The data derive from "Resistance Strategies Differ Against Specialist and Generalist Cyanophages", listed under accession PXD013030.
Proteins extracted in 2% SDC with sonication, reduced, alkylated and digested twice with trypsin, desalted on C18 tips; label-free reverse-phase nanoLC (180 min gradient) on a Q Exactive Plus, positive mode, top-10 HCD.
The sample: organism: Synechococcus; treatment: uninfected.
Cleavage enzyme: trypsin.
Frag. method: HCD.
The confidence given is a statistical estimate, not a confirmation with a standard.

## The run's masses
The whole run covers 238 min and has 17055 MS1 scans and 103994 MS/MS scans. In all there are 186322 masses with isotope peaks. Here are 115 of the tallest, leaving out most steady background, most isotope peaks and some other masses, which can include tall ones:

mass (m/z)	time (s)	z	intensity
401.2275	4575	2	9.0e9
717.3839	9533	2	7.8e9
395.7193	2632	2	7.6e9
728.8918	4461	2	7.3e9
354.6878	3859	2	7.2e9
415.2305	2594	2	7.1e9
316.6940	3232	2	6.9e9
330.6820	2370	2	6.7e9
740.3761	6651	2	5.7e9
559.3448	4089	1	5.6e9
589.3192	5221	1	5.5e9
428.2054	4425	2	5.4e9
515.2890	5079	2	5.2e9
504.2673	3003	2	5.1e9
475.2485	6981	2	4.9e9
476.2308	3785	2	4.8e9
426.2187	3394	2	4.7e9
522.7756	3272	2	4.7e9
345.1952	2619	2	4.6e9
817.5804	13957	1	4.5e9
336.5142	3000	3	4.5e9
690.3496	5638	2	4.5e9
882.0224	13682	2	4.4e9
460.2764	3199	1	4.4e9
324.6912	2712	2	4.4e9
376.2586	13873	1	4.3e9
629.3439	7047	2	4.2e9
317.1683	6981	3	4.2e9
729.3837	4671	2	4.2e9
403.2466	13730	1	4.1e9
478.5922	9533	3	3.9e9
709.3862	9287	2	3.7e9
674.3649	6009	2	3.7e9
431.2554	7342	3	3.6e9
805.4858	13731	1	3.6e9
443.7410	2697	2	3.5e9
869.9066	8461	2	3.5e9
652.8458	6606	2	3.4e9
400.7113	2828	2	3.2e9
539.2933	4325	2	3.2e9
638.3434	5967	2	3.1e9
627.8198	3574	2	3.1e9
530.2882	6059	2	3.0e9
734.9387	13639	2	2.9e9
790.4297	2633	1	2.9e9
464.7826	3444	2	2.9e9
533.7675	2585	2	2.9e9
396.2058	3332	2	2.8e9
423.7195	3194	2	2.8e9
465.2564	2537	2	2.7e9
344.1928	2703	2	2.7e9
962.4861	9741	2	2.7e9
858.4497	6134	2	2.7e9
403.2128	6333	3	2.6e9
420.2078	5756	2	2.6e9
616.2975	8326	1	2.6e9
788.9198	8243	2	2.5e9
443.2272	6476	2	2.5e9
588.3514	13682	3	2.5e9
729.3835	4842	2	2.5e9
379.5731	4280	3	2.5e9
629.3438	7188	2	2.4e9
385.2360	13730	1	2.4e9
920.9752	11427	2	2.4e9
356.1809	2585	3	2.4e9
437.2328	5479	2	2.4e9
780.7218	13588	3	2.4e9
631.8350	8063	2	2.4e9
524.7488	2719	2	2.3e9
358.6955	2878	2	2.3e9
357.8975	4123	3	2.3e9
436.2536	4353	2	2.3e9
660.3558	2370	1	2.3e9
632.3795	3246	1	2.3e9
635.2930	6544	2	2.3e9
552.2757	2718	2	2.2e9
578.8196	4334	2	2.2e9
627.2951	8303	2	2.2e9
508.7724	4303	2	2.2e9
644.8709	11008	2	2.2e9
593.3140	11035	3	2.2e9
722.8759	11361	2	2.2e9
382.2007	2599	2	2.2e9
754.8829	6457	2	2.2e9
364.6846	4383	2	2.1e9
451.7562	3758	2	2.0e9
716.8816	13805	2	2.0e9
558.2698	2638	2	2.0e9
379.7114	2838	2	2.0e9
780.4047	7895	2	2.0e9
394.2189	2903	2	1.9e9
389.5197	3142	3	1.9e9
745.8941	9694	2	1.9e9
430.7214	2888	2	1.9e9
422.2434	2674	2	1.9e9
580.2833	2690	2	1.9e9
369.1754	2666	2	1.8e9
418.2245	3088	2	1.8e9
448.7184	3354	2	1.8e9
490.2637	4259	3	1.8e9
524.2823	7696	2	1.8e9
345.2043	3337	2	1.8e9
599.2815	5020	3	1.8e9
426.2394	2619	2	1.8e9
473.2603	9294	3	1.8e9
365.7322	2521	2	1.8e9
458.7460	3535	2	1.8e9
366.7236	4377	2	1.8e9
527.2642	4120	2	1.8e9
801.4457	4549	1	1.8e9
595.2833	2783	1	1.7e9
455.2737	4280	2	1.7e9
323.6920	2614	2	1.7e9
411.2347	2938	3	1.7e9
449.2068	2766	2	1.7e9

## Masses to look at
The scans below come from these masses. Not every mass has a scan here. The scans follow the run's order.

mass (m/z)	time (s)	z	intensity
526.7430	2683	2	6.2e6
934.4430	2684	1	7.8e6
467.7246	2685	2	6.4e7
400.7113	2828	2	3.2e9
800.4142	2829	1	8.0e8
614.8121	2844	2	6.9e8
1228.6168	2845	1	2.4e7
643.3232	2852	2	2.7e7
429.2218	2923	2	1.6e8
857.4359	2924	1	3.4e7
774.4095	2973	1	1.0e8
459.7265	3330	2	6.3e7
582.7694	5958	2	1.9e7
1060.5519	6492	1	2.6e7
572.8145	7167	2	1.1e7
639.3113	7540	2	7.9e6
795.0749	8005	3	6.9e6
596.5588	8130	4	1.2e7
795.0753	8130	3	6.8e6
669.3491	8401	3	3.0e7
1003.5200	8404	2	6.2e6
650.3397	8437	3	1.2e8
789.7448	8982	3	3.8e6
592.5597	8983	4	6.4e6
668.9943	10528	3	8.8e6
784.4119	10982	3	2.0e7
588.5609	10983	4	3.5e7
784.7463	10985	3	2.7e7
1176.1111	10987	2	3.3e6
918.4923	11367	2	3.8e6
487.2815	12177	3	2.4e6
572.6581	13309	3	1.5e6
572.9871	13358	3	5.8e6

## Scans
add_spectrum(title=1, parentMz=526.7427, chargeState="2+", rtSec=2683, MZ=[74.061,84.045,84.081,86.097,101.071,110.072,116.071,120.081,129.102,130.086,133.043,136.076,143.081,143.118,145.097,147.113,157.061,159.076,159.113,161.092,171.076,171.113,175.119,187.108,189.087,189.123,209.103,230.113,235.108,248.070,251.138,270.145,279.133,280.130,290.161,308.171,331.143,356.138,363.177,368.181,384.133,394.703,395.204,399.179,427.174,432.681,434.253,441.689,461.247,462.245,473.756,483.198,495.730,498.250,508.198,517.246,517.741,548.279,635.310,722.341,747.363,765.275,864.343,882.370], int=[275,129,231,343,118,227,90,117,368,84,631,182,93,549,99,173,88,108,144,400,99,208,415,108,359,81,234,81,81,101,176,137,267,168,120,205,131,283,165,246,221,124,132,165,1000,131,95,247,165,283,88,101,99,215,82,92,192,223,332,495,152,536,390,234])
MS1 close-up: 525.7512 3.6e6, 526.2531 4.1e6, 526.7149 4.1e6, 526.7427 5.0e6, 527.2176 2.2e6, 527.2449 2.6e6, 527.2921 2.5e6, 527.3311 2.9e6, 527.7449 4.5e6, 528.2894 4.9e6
Assignment: GLC(+57.02)SSSGTGAR
Conf.: 99%
Interpreted peaks: 74.061 (imm(T)); 86.097 (imm(L/I)); 133.043 (imm(C(cam))); 143.118 (a2+); 171.113 (b2+); 175.119 (y1+); 230.113 (int TGA); 331.143 (b3+); 432.681 (y9-H2O++); 441.689 (y9++); 461.247 (y5+); 517.741 (parent-H2O++); 548.279 (y6+); 635.310 (y7+); 722.341 (y8+); 882.370 (y9+)

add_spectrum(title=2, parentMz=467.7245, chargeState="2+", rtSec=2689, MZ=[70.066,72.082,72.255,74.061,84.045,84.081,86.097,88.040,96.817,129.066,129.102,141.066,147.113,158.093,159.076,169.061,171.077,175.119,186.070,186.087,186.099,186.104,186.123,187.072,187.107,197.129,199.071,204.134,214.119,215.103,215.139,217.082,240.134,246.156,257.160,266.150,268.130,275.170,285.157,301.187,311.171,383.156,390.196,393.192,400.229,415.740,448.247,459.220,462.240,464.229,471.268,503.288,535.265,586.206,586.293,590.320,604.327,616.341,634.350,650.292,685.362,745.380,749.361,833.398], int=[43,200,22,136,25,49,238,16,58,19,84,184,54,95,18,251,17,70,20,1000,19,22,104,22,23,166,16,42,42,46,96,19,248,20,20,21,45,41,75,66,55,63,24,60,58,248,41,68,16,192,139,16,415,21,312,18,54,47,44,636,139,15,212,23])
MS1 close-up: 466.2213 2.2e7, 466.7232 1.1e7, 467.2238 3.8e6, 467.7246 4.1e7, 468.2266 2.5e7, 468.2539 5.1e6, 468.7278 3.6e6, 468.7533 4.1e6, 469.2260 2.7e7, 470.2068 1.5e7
Assignment: ANVDAAM(+15.99)AR
Conf.: 99%
Interpreted peaks: 72.082 (imm(V)); 88.040 (imm(D)); 158.093 (a2+); 159.076 (int DA-CO); 169.061 (b2-NH3+); 175.119 (y1+); 186.087 (b2+); 186.123 (int NV-CO); 187.072 (int DA); 187.107 (int VD-CO); 214.119 (int NV); 215.103 (int VD); 246.156 (y2+); 257.160 (a3+); 268.130 (b3-NH3+); 285.157 (b3+); 383.156 (b4-NH3+); 393.192 (y3+); 400.229 (y4-CH4SO+); 464.229 (y4+); 471.268 (y5-CH4SO+); 535.265 (y5+); 586.293 (y6-CH4SO+); 650.292 (y6+); 685.362 (y7-CH4SO+); 749.361 (y7+)

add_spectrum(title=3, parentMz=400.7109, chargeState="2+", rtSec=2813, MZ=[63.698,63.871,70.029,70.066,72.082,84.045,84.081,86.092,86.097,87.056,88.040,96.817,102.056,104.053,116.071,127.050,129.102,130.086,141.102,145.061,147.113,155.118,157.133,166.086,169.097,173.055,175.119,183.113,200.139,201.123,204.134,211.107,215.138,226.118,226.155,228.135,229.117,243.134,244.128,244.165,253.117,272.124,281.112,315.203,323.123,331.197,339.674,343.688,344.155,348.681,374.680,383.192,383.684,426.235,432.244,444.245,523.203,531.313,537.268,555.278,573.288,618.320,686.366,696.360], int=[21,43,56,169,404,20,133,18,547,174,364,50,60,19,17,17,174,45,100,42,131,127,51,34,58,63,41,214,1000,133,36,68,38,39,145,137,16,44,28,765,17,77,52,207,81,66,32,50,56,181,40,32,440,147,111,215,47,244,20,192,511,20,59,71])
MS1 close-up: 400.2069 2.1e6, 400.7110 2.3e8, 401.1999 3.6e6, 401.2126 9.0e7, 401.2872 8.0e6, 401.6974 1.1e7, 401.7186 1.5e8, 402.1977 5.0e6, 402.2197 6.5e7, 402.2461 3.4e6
Assignment: NLEEAPK
Conf.: 99%
Interpreted peaks: 70.066 (imm(P)); 84.045 (imm(E-H2O)); 84.081 (imm(K-NH3)); 86.097 (imm(L/I)); 87.056 (a1+); 102.056 (imm(E)); 129.102 (y1-H2O+); 130.086 (y1-NH3+); 141.102 (int AP-CO); 147.113 (y1+); 169.097 (int AP); 200.139 (a2+); 211.107 (b2-NH3+); 215.138 (int LE-CO); 226.155 (y2-H2O+); 228.135 (b2+); 243.134 (int LE); 244.165 (y2+); 315.203 (y3+); 343.688 (y6++); 426.235 (y4-H2O+); 444.245 (y4+); 555.278 (y5-H2O+); 573.288 (y5+); 686.366 (y6+)

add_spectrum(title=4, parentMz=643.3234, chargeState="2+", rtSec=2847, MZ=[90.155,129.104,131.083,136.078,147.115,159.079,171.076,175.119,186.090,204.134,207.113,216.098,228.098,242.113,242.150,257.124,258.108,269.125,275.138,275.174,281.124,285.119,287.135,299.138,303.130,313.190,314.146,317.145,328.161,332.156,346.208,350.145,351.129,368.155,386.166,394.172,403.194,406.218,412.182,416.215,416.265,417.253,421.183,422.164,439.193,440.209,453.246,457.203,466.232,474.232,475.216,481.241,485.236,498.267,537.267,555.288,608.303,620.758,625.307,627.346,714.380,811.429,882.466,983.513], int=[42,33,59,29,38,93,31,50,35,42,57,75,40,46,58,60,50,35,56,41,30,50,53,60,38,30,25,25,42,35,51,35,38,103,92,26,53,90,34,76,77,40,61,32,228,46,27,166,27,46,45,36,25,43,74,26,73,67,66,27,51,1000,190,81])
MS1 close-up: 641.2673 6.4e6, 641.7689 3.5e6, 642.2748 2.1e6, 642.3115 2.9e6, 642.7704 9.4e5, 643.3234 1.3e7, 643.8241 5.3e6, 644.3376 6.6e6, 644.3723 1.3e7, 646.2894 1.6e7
Assignment: not identified

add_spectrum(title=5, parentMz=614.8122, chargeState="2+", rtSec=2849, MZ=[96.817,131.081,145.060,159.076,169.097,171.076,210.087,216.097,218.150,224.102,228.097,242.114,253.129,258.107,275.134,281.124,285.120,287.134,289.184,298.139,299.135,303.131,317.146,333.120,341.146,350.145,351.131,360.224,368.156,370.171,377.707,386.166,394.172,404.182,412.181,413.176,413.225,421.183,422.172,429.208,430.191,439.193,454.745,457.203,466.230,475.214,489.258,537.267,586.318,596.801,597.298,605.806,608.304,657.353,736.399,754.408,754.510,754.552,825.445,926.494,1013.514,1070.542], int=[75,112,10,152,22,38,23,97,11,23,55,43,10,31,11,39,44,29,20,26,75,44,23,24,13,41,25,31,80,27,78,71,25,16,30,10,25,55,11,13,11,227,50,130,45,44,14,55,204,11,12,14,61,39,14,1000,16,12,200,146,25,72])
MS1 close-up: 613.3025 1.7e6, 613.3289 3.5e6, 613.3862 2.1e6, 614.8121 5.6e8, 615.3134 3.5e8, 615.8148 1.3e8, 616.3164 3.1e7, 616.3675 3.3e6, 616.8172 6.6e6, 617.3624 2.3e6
Assignment: SAGSTAPAPEAAAK
Conf.: 99%
Interpreted peaks: 131.081 (a2+); 145.060 (int GS); 159.076 (b2+); 169.097 (int AP); 216.097 (b3+); 218.150 (y2+); 275.134 (a4+); 285.120 (b4-H2O+); 289.184 (y3+); 298.139 (int APE); 303.131 (b4+); 317.146 (int AGST); 360.224 (y4+); 377.707 (y8++); 386.166 (b5-H2O+); 404.182 (b5+); 413.225 (y9++); 454.745 (y10-H2O++); 457.203 (b6-H2O+); 466.230 (int PAPEA); 475.214 (b6+); 489.258 (y5+); 537.267 (int PAPEAA); 586.318 (y6+); 605.806 (parent-H2O++); 657.353 (y7+); 736.399 (y8-H2O+); 754.408 (y8+); 825.445 (y9+); 926.494 (y10+); 1013.514 (y11+); 1070.542 (y12+)

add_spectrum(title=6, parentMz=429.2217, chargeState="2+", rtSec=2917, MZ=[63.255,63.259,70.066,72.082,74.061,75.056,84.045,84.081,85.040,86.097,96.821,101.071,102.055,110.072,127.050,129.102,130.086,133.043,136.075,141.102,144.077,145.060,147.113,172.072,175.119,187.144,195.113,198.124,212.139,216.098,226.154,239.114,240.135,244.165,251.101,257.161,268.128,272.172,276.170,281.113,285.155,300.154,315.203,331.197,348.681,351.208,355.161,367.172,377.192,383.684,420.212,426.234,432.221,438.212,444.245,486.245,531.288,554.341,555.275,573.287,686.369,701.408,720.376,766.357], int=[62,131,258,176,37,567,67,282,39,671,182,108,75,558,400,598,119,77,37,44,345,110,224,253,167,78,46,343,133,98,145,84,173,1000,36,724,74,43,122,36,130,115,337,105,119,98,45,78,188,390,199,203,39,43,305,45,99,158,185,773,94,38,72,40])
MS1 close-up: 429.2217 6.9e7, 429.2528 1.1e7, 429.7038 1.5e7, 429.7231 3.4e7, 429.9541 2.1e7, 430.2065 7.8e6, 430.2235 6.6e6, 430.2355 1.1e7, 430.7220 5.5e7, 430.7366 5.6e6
Compared with scan 3, the neutral mass is about 57.02 Da heavier. Shared peaks include that scan's y1+, y2+, y3+, y4+, y5+ and y6+. Shifted by that mass: scan 3's b2+ to 285.155.
Assignment: (+57.02)-NLEEAPK
Conf.: 85%
Lower-ranked matches: something else (15%)
Interpreted peaks: 70.066 (imm(P)); 84.045 (imm(E-H2O)); 84.081 (imm(K-NH3)); 86.097 (imm(L/I)); 102.055 (imm(E)); 129.102 (y1-H2O+); 130.086 (y1-NH3+); 144.077 (a1+); 147.113 (y1+); 172.072 (b1+); 226.154 (y2-H2O+); 244.165 (y2+); 257.161 (a2+); 268.128 (b2-NH3+); 285.155 (b2+); 315.203 (y3+); 420.212 (parent-H2O++); 426.234 (y4-H2O+); 444.245 (y4+); 555.275 (y5-H2O+); 573.287 (y5+); 686.369 (y6+)

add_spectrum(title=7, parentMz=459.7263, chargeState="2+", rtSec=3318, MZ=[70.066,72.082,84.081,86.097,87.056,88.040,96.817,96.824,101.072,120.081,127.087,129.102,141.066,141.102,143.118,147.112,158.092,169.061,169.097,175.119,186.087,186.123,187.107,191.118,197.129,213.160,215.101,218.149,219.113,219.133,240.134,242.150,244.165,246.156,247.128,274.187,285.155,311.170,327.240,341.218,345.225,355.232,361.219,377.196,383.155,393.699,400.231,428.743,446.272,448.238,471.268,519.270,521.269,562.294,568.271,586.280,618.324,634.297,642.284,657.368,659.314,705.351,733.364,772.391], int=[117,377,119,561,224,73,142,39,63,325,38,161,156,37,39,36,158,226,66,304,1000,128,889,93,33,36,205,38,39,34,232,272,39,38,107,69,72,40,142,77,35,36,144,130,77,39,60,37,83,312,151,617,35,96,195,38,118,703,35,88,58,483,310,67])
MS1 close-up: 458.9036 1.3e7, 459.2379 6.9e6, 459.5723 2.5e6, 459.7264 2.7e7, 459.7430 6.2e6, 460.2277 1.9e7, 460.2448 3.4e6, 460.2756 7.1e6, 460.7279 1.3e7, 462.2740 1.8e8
Relative to scan 2, this peptide measures about 16.00 Da lighter. Shared peaks include scan 2's b2+, b3+, y1+ and y2+. Moved by the same mass: scan 2's y3+ to 377.196, y5+ to 519.270, y6+ to 634.297, y7+ to 733.364.
Assignment: ANVDAAMAR
Conf.: 99%
Interpreted peaks: 72.082 (imm(V)); 87.056 (imm(N)); 88.040 (imm(D)); 158.092 (a2+); 169.061 (b2-NH3+); 175.119 (y1+); 186.087 (b2+); 187.107 (int VD-CO); 215.101 (int VD); 246.156 (y2+); 285.155 (b3+); 377.196 (y3+); 383.155 (b4-NH3+); 519.270 (y5+); 634.297 (y6+); 733.364 (y7+)

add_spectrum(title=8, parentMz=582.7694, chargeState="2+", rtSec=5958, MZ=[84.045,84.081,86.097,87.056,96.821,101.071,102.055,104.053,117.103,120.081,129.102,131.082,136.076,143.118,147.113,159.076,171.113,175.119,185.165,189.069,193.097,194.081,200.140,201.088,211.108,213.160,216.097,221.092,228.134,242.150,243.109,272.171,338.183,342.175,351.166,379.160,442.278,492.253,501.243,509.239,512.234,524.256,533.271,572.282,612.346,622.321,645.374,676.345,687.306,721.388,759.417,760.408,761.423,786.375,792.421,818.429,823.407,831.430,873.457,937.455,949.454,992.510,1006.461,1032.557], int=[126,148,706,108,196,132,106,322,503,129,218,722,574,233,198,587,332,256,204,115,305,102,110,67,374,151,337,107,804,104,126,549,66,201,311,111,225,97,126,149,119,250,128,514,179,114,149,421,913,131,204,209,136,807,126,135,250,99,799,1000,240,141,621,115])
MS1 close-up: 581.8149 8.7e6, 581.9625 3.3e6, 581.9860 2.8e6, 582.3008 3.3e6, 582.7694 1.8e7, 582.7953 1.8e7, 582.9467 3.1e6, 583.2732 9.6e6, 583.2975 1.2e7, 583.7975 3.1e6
Assignment: SAGYVDAYYR
Conf.: 99%
Interpreted peaks: 131.082 (a2+); 136.076 (imm(Y)); 159.076 (b2+); 175.119 (y1+); 216.097 (b3+); 338.183 (y2+); 351.166 (a4+); 379.160 (b4+); 501.243 (y3+); 572.282 (y4+); 687.306 (y5+); 786.375 (y6+); 1006.461 (y8+)

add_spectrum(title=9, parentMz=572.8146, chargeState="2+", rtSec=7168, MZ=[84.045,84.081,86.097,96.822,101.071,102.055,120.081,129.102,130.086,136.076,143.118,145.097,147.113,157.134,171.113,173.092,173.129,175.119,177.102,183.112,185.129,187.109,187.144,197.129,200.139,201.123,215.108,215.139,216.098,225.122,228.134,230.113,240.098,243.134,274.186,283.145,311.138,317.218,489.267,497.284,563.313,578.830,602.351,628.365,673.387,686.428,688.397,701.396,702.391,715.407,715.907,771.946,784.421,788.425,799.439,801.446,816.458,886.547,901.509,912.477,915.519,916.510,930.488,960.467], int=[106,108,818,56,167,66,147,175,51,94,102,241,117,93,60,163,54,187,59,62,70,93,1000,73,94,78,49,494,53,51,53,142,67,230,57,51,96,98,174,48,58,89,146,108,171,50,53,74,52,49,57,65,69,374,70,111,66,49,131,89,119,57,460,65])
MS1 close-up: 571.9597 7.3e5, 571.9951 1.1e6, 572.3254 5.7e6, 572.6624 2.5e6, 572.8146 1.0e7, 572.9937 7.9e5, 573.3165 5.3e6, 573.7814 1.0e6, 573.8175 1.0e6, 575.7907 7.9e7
Assignment: TIEQALGDGIK
Conf.: 99%
Interpreted peaks: 84.045 (imm(E-H2O)); 84.081 (imm(K-NH3)); 86.097 (imm(L/I)); 101.071 (imm(Q)); 102.055 (imm(E)); 129.102 (y1-H2O+); 130.086 (y1-NH3+); 143.118 (int LG-CO); 147.113 (y1+); 157.134 (int AL-CO); 171.113 (int LG); 185.129 (int AL); 187.144 (a2+); 197.129 (b2-H2O+); 215.139 (b2+); 225.122 (int IE-H2O); 243.134 (int IE); 317.218 (y3+); 489.267 (y5+); 602.351 (y6+); 673.387 (y7+); 784.421 (y8-NH3+); 801.446 (y8+); 912.477 (y9-H2O+); 930.488 (y9+)

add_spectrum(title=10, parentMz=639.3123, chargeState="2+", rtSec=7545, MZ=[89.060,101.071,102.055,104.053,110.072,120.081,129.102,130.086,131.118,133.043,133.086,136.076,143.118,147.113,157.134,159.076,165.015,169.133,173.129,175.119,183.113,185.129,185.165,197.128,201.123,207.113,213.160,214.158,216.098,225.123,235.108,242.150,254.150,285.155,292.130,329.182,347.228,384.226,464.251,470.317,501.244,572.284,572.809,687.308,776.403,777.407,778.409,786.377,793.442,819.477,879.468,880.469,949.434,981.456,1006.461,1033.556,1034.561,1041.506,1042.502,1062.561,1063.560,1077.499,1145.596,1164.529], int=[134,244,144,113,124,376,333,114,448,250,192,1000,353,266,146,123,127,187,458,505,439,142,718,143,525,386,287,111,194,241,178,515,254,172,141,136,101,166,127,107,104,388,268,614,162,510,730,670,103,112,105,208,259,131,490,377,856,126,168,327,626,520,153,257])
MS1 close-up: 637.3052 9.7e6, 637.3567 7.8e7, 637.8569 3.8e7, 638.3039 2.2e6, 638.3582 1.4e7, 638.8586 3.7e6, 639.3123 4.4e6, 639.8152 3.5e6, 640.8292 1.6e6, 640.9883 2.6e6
Against scan 8, this peptide measures about 113.09 Da heavier. Recurring here: that scan's y1+, y3+, y4+, y5+, y6+ and y8+. Shifted by that mass: that scan's b3+ to 329.182 (b4+ here).
Assignment: LSAGYVDAYYR
Conf.: 99%
Interpreted peaks: 136.076 (imm(Y)); 173.129 (a2+); 175.119 (y1+); 183.113 (b2-H2O+); 201.123 (b2+); 216.098 (int SAG); 254.150 (b3-H2O+); 292.130 (int AGY); 329.182 (b4+); 501.244 (y3+); 572.284 (y4+); 687.308 (y5+); 786.377 (y6+); 949.434 (y7+); 1006.461 (y8+); 1077.499 (y9+); 1164.529 (y10+)

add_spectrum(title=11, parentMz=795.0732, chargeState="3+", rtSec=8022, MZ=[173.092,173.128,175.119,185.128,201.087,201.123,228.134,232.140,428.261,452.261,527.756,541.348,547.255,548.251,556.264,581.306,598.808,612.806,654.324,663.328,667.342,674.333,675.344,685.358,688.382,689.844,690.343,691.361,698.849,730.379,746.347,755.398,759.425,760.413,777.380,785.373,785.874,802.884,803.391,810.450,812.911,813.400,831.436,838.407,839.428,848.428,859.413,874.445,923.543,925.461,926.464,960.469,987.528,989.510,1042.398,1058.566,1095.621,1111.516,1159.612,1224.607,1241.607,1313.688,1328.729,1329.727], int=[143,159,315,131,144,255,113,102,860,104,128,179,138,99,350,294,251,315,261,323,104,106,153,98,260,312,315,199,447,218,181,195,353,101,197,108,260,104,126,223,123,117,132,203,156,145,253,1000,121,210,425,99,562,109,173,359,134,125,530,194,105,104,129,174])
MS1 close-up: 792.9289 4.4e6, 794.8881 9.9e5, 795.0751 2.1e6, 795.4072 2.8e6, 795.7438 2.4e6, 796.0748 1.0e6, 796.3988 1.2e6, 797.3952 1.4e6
Assignment: KSVHEPM(+15.99)QTGITAIDAM(+15.99)IPVGR
Conf.: 99%
Interpreted peaks: 173.092 (int TA); 175.119 (y1+); 185.128 (int AI); 232.140 (y2+); 428.261 (y4+); 452.261 (b4+); 527.756 (b9++); 541.348 (y5+); 547.255 (b10-H2O++); 556.264 (b10++); 581.306 (b5+); 612.806 (b11++); 654.324 (b12-H2O++); 663.328 (b12++); 688.382 (y6+); 689.844 (b13-H2O++); 690.343 (b13-NH3++); 698.849 (b13++); 755.398 (b14++); 759.425 (y7+); 810.450 (y8-CH4SO+); 812.911 (b15++); 839.428 (b16-H2O++); 848.428 (b16++); 874.445 (y8+); 987.528 (y9+); 1058.566 (y10+); 1095.621 (y11-CH4SO+); 1111.516 (b10+); 1159.612 (y11+); 1224.607 (b11+); 1329.727 (y13+)

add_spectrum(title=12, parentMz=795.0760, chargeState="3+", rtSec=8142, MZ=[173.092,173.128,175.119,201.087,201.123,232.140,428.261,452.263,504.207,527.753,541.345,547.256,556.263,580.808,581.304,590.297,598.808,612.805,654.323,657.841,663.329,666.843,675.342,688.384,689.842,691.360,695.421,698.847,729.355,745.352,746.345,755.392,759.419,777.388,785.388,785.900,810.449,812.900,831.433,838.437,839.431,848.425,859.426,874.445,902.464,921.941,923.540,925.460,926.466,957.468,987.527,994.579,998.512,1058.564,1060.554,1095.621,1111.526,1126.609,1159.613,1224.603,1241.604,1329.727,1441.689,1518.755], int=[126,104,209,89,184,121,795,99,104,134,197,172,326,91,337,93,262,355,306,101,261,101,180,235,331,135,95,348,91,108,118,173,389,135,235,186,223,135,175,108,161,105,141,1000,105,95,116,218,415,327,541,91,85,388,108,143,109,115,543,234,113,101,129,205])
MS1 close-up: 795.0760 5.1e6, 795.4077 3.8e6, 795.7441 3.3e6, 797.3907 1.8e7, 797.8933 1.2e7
The same precursor as scan 11, but 2 min later. Shared peaks include that scan's y5+, y6+, y7+, y8+, y9+, y10+, y11+ and y13+.
Assignment: KSVHEPM(+15.99)QTGITAIDAM(+15.99)IPVGR
Conf.: 99%
Interpreted peaks: 173.092 (int TA); 175.119 (y1+); 232.140 (y2+); 428.261 (y4+); 452.263 (b4+); 527.753 (b9++); 541.345 (y5+); 547.256 (b10-H2O++); 556.263 (b10++); 581.304 (b5+); 612.805 (b11++); 654.323 (b12-H2O++); 663.329 (b12++); 688.384 (y6+); 689.842 (b13-H2O++); 695.421 (y7-CH4SO+); 698.847 (b13++); 755.392 (b14++); 759.419 (y7+); 810.449 (y8-CH4SO+); 812.900 (b15++); 848.425 (b16++); 874.445 (y8+); 921.941 (b17++); 957.468 (y18-H2O++); 987.527 (y9+); 1058.564 (y10+); 1095.621 (y11-CH4SO+); 1111.526 (b10+); 1159.613 (y11+); 1224.603 (b11+); 1329.727 (y13+)

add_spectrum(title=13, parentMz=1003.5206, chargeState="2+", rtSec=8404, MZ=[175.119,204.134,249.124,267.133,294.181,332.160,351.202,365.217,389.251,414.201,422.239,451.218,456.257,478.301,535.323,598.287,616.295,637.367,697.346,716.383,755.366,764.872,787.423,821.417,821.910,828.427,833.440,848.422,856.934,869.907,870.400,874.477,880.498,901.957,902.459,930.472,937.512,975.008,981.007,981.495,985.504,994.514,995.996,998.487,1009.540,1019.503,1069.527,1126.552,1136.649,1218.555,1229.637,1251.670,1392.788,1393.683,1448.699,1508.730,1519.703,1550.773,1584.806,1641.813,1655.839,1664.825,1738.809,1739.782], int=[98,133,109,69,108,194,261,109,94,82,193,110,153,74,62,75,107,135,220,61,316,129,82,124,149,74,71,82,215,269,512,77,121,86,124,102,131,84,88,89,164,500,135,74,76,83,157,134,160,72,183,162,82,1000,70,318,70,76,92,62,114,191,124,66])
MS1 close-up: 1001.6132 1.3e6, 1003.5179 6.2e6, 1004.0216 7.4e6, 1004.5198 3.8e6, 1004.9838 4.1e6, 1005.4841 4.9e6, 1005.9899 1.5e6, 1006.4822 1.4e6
Assignment: no confident match

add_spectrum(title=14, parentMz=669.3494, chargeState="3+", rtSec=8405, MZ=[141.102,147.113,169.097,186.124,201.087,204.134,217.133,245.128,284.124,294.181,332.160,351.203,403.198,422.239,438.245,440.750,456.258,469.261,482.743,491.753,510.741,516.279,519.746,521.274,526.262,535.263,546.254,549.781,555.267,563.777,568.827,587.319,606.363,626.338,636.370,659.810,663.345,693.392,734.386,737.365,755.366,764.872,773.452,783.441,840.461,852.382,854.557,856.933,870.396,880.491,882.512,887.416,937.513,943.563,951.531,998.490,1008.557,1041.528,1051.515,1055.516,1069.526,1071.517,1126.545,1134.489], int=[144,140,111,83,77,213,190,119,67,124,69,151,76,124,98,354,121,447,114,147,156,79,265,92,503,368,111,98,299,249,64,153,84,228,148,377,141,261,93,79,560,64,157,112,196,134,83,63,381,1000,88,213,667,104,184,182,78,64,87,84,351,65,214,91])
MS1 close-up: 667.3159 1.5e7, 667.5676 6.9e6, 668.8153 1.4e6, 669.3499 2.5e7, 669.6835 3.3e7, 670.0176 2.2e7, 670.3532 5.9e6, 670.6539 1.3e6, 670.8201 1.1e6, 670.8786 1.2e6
Assignment: EAVRPSDDKAPFSALAFK(+57.02)
Conf.: 70%
Lower-ranked matches: something else (30%)
Interpreted peaks: 141.102 (int AP-CO); 169.097 (int AP); 186.124 (y1-H2O+); 201.087 (b2+); 204.134 (y1+); 217.133 (int PF-CO); 245.128 (int PF); 332.160 (int PFS); 351.203 (y2+); 403.198 (int APFS); 422.239 (y3+); 438.245 (b4-H2O+); 456.258 (b4+); 469.261 (y8++); 516.279 (int PFSAL); 526.262 (b10-H2O++); 535.263 (b10++); 568.827 (y10++); 587.319 (int PFSALA); 606.363 (y5+); 626.338 (y11++); 663.345 (parent-H2O+++); 693.392 (y6+); 737.365 (b7-H2O+); 755.366 (b7+); 840.461 (y7+); 852.382 (b8-H2O+); 870.396 (b8+); 937.513 (y8+); 998.490 (b9+); 1008.557 (y9+); 1041.528 (a10+); 1051.515 (b10-H2O+); 1069.526 (b10+)

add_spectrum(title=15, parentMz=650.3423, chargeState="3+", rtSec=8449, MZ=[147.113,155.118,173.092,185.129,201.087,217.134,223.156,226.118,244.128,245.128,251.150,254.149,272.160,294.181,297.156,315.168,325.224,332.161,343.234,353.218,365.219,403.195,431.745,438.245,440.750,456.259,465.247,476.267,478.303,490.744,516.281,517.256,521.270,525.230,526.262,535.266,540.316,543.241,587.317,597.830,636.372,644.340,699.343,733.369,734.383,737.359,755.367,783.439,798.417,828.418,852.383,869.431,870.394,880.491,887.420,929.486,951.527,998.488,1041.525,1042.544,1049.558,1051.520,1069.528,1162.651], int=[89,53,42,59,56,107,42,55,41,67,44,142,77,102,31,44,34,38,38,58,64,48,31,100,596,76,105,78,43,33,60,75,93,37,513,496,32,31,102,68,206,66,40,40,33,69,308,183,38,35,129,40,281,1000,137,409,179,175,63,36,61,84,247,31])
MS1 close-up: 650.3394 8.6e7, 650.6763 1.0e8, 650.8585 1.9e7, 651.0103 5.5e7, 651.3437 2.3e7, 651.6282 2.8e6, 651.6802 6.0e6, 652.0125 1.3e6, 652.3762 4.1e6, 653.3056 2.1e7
Assignment: EAVRPSDDKAPFSALAFK
Conf.: 99%
Interpreted peaks: 147.113 (y1+); 173.092 (a2+); 185.129 (int AL); 201.087 (b2+); 217.134 (int PF-CO); 244.128 (int DK); 245.128 (int PF); 272.160 (a3+); 294.181 (y2+); 315.168 (int DKA); 332.161 (int PFS); 365.219 (y3+); 403.195 (int APFS); 431.745 (y8-H2O++); 438.245 (b4-H2O+); 440.750 (y8++); 456.259 (b4+); 476.267 (y9++); 478.303 (y4+); 490.744 (b9-H2O++); 516.281 (int PFSAL); 526.262 (b10-H2O++); 535.266 (b10++); 540.316 (y10++); 543.241 (int PSDDK); 587.317 (int PFSALA); 597.830 (y11++); 636.372 (y6+); 644.340 (parent-H2O+++); 737.359 (b7-H2O+); 755.367 (b7+); 783.439 (y7+); 828.418 (b16++); 852.383 (b8-H2O+); 870.394 (b8+); 880.491 (y8+); 951.527 (y9+); 998.488 (b9+); 1041.525 (a10+); 1051.520 (b10-H2O+); 1069.528 (b10+)

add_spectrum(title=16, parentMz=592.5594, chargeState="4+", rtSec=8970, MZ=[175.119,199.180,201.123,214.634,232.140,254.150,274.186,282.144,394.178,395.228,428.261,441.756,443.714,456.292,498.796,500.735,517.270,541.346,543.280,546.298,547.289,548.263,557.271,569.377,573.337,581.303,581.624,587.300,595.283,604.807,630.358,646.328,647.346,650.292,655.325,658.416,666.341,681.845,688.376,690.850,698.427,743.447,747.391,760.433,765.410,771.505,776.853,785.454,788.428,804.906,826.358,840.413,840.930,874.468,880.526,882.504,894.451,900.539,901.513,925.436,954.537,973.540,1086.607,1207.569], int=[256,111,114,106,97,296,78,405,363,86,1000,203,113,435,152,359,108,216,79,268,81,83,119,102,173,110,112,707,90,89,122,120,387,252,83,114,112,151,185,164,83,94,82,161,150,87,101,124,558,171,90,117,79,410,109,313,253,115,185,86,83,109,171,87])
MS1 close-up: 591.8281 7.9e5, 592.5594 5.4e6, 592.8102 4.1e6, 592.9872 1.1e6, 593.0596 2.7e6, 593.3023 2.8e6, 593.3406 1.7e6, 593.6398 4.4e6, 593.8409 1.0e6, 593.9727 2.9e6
Relative to scan 11, this peptide measures about 15.99 Da lighter. Shared peaks include that scan's b5+, y1+, y2+, y4+, y5+ and y6+. Shifted by that mass, divided by the ion's charge: that scan's b10++ to 548.263, b11++ to 604.807, b12++ to 655.325, b13++ to 690.850, b14++ to 747.391.
Assignment: KSVHEPMQTGITAIDAM(+15.99)IPVGR
Conf.: 99%
Interpreted peaks: 175.119 (y1+); 214.634 (y4++); 232.140 (y2+); 254.150 (int PVG); 428.261 (y4+); 541.346 (y5+); 548.263 (b10++); 581.303 (b5+); 604.807 (b11++); 646.328 (b12-H2O++); 655.325 (b12++); 681.845 (b13-H2O++); 688.376 (y6+); 690.850 (b13++); 747.391 (b14++); 804.906 (b15++); 840.413 (b16++)

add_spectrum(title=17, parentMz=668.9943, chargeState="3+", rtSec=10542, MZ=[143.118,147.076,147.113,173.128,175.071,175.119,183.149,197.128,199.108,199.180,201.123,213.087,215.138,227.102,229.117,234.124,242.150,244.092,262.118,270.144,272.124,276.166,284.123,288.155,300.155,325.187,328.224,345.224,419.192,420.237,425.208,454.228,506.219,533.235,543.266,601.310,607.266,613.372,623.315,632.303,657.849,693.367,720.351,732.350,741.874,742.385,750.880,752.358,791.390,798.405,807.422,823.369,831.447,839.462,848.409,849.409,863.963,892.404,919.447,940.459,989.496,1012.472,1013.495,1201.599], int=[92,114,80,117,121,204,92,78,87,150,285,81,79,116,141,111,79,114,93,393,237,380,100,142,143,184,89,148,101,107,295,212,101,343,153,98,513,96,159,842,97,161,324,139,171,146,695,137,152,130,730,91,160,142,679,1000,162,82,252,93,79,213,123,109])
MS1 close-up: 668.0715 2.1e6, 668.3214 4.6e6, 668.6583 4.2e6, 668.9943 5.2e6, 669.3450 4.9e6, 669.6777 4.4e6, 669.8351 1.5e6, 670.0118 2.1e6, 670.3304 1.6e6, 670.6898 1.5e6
Assignment: NFSTEEIAVYPEYDGLR picked at isotope +2
Conf.: 90%
Interpreted peaks: 175.119 (y1+); 234.124 (a2+); 262.118 (b2+); 345.224 (y3+); 425.208 (y7++); 623.315 (y5+); 752.358 (y6+); 849.409 (y7+); 892.404 (b8+); 1012.472 (y8+)

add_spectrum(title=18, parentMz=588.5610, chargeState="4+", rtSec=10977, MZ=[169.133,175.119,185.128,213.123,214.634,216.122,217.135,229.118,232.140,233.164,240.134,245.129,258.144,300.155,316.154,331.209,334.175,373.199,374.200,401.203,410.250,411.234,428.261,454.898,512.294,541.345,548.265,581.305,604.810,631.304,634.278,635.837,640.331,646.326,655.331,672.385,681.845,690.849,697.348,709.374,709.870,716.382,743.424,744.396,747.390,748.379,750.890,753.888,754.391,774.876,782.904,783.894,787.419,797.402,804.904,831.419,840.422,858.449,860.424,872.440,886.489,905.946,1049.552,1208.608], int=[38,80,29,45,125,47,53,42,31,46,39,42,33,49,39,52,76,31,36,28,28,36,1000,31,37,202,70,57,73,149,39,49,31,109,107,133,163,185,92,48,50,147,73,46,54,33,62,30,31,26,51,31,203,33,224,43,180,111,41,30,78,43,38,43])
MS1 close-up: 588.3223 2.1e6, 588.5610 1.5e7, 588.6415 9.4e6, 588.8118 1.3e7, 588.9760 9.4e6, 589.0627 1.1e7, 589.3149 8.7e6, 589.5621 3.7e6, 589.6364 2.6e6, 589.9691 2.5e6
Compared with scan 16, this peptide measures about 15.99 Da lighter. The peaks in common include scan 16's b14++, b15++, b16++, y1+, y2+, y4+, y4++ and y5+. Shifted by that mass: that scan's y6+ to 672.385.
Assignment: KSVHEPMQTGITAIDAMIPVGR
Conf.: 99%
Interpreted peaks: 175.119 (y1+); 185.128 (int AI); 214.634 (y4++); 229.118 (int ID); 232.140 (y2+); 300.155 (int AID); 331.209 (y3+); 401.203 (int TAID); 410.250 (y4-H2O+); 411.234 (y4-NH3+); 428.261 (y4+); 541.345 (y5+); 548.265 (b10++); 581.305 (b5+); 604.810 (b11++); 646.326 (b12-H2O++); 655.331 (b12++); 672.385 (y6+); 681.845 (b13-H2O++); 690.849 (b13++); 743.424 (y7+); 747.390 (b14++); 804.904 (b15++); 831.419 (b16-H2O++); 840.422 (b16++); 858.449 (y8+); 905.946 (b17++); 1208.608 (b11+)

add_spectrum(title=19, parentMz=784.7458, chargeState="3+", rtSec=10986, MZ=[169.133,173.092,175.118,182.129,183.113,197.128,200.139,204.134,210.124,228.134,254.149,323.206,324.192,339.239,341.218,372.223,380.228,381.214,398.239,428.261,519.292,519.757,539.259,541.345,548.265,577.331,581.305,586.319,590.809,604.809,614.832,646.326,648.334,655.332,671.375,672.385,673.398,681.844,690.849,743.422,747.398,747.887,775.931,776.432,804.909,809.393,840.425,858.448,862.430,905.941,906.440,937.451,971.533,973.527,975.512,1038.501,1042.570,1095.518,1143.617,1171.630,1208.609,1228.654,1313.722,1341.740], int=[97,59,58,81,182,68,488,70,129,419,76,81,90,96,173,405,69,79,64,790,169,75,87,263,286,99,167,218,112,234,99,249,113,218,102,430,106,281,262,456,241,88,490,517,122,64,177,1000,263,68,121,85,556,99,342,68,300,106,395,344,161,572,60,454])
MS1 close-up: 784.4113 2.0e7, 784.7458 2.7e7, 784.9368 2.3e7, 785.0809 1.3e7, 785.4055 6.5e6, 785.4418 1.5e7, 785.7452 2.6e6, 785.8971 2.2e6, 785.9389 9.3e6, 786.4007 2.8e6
Assignment: KSVHEPMQTGITAIDAMIPVGR picked at isotope +1
Conf.: 99%
Interpreted peaks: 169.133 (int PV-CO); 173.092 (int TA); 175.118 (y1+); 197.128 (int PV); 254.149 (int PVG); 428.261 (y4+); 519.757 (b9++); 539.259 (b10-H2O++); 541.345 (y5+); 548.265 (b10++); 581.305 (b5+); 604.809 (b11++); 646.326 (b12-H2O++); 655.332 (b12++); 672.385 (y6+); 681.844 (b13-H2O++); 690.849 (b13++); 743.422 (y7+); 747.398 (b14++); 804.909 (b15++); 809.393 (b7+); 840.425 (b16++); 858.448 (y8+); 905.941 (b17++); 906.440 (b17++ 13C); 937.451 (b8+); 971.533 (y9+); 1038.501 (b9+); 1042.570 (y10+); 1095.518 (b10+); 1143.617 (y11+); 1208.609 (b11+); 1313.722 (y13+)

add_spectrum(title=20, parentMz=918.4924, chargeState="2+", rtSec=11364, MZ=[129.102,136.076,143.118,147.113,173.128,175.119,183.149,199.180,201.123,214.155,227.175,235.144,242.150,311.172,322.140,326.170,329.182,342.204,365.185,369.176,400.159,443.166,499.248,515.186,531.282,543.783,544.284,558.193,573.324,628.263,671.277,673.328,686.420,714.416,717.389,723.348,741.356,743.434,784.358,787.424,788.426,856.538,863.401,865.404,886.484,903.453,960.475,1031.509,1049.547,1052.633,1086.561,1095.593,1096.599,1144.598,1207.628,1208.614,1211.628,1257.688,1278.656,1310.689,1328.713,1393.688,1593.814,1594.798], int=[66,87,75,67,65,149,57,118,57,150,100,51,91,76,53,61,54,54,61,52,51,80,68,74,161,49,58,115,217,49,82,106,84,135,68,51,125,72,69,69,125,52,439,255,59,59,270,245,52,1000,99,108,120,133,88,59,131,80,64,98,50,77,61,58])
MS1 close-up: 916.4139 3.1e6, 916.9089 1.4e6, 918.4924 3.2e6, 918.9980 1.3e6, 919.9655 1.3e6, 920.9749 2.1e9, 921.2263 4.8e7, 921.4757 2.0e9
Assignment: GGGQLLVN(+0.98)GPLDPSLELR
Conf.: 80%
Lower-ranked matches: something else (20%)
Interpreted peaks: 175.119 (y1+); 714.416 (y6+); 1096.599 (y10+); 1211.628 (y11+); 1310.689 (y12+)

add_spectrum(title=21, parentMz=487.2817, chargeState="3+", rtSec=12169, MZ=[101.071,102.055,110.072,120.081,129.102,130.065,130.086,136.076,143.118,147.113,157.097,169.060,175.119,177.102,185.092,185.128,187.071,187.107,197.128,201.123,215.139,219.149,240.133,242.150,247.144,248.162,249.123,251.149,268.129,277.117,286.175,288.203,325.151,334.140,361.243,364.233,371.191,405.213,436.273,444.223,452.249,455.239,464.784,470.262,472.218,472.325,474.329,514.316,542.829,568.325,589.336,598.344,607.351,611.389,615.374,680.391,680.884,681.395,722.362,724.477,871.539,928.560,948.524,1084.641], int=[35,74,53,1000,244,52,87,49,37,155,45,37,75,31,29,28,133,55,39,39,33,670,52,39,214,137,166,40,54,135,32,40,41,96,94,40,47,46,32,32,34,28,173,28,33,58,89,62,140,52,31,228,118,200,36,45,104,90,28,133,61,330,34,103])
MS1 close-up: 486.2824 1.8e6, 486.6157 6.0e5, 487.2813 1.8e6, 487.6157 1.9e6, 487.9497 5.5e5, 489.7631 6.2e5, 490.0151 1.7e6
Assignment: VFEGVGFIHLLTK
Conf.: 99%
Interpreted peaks: 102.055 (imm(E)); 110.072 (imm(H)); 120.081 (imm(F)); 129.102 (y1-H2O+); 130.086 (y1-NH3+); 147.113 (y1+); 157.097 (int GV); 169.060 (int EG-H2O); 187.071 (int EG); 197.128 (int LT-H2O); 215.139 (int LT); 219.149 (a2+); 247.144 (b2+); 248.162 (y2+); 249.123 (int FE-CO); 251.149 (int IH); 277.117 (int FE); 334.140 (int FEG); 361.243 (y3+); 364.233 (int IHL); 436.273 (y7++); 455.239 (int GFIH); 464.784 (y8++); 474.329 (y4+); 514.316 (y9++); 542.829 (y10++); 598.344 (y11-H2O++); 607.351 (y11++); 611.389 (y5+); 680.884 (y12++); 724.477 (y6+); 871.539 (y7+); 928.560 (y8+); 1084.641 (y10+)

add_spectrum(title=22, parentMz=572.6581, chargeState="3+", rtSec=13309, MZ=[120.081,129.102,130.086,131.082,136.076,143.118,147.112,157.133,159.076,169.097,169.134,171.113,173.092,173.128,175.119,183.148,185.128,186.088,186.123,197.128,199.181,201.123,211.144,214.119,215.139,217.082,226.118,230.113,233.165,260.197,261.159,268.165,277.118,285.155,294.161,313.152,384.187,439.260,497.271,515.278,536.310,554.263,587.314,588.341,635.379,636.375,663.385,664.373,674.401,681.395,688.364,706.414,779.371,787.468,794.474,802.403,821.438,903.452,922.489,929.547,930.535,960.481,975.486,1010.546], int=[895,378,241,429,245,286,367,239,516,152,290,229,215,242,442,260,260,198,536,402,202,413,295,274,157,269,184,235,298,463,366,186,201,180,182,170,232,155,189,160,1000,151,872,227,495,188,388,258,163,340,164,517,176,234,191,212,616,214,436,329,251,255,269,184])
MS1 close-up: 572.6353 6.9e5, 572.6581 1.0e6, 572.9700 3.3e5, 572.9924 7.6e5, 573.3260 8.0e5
Assignment: VPLLNGSLTDAVFELK
Conf.: 99%
Interpreted peaks: 120.081 (imm(F)); 129.102 (y1-H2O+); 130.086 (y1-NH3+); 147.112 (y1+); 169.134 (a2+); 197.128 (b2+); 260.197 (y2+); 285.155 (int LNG); 536.310 (y4+); 635.379 (y5+); 663.385 (b7-H2O+); 664.373 (b7-NH3+); 681.395 (b7+); 706.414 (y6+); 794.474 (b8+); 821.438 (y7+); 922.489 (y8+); 1010.546 (b10+)

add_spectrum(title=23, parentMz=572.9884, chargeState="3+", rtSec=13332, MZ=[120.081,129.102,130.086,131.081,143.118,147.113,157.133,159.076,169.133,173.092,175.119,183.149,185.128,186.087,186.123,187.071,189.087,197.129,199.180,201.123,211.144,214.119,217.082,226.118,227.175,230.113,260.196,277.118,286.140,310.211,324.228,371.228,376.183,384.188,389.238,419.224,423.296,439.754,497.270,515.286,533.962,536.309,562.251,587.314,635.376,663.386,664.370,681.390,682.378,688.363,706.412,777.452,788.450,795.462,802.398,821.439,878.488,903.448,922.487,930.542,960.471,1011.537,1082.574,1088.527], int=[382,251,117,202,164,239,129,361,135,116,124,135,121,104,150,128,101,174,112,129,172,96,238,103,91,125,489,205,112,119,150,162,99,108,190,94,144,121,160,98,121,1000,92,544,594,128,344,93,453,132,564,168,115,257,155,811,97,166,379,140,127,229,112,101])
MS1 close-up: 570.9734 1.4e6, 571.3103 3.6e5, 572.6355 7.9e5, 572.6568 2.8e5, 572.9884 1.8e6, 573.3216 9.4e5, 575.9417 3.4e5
Compared with scan 22, this peptide measures about 0.99 Da heavier. Recurring here: scan 22's b2+, y1+, y2+, y4+, y5+, y6+, y7+ and y8+. Shifted by that mass: that scan's b7+ to 682.378, b8+ to 795.462, b10+ to 1011.537.
Assignment: VPLLN(+0.98)GSLTDAVFELK
Conf.: 80%
Lower-ranked matches: something else (20%)
Interpreted peaks: 120.081 (imm(F)); 129.102 (y1-H2O+); 130.086 (y1-NH3+); 147.113 (y1+); 159.076 (int DA-CO); 169.133 (a2+); 183.149 (int PL-CO); 187.071 (int DA); 189.087 (int TD-CO); 197.129 (b2+); 199.180 (int LL-CO); 201.123 (int SL); 211.144 (int PL); 217.082 (int TD); 227.175 (int LL); 260.196 (y2+); 277.118 (int FE); 286.140 (int LN(+0.98)G); 310.211 (b3+); 324.228 (int PLL); 371.228 (y3-H2O+); 389.238 (y3+); 423.296 (b4+); 536.309 (y4+); 635.376 (y5+); 664.370 (b7-H2O+); 682.378 (b7+); 706.412 (y6+); 777.452 (b8-H2O+); 795.462 (b8+); 821.439 (y7+); 878.488 (b9-H2O+); 922.487 (y8+); 1011.537 (b10+); 1082.574 (b11+)

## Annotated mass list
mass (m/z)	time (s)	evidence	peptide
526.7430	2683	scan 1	GLC(+57.02)SSSGTGAR
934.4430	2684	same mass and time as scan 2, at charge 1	ANVDAAM(+15.99)AR
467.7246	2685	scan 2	ANVDAAM(+15.99)AR
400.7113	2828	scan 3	NLEEAPK
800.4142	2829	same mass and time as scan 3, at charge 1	NLEEAPK
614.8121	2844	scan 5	SAGSTAPAPEAAAK
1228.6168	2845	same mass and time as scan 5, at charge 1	SAGSTAPAPEAAAK
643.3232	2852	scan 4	unassigned
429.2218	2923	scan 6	(+57.02)-NLEEAPK
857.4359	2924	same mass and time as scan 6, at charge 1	(+57.02)-NLEEAPK
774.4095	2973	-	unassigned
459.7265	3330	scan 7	ANVDAAMAR
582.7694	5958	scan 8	SAGYVDAYYR
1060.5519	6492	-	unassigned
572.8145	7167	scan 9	TIEQALGDGIK
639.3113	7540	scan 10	LSAGYVDAYYR
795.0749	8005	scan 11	KSVHEPM(+15.99)QTGITAIDAM(+15.99)IPVGR
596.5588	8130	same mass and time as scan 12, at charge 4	KSVHEPM(+15.99)QTGITAIDAM(+15.99)IPVGR
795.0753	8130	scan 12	KSVHEPM(+15.99)QTGITAIDAM(+15.99)IPVGR
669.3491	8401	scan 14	EAVRPSDDKAPFSALAFK(+57.02) (uncertain)
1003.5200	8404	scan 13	unassigned
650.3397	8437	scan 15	EAVRPSDDKAPFSALAFK
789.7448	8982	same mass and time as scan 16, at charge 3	KSVHEPMQTGITAIDAM(+15.99)IPVGR
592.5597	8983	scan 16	KSVHEPMQTGITAIDAM(+15.99)IPVGR
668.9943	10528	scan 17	NFSTEEIAVYPEYDGLR picked at isotope +2
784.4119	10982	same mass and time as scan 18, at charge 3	KSVHEPMQTGITAIDAMIPVGR
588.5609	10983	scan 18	KSVHEPMQTGITAIDAMIPVGR
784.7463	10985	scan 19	KSVHEPMQTGITAIDAMIPVGR picked at isotope +1
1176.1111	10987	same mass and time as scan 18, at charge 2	KSVHEPMQTGITAIDAMIPVGR
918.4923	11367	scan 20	GGGQLLVN(+0.98)GPLDPSLELR (uncertain)
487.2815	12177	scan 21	VFEGVGFIHLLTK
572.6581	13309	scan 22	VPLLNGSLTDAVFELK
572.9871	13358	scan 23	VPLLN(+0.98)GSLTDAVFELK (uncertain)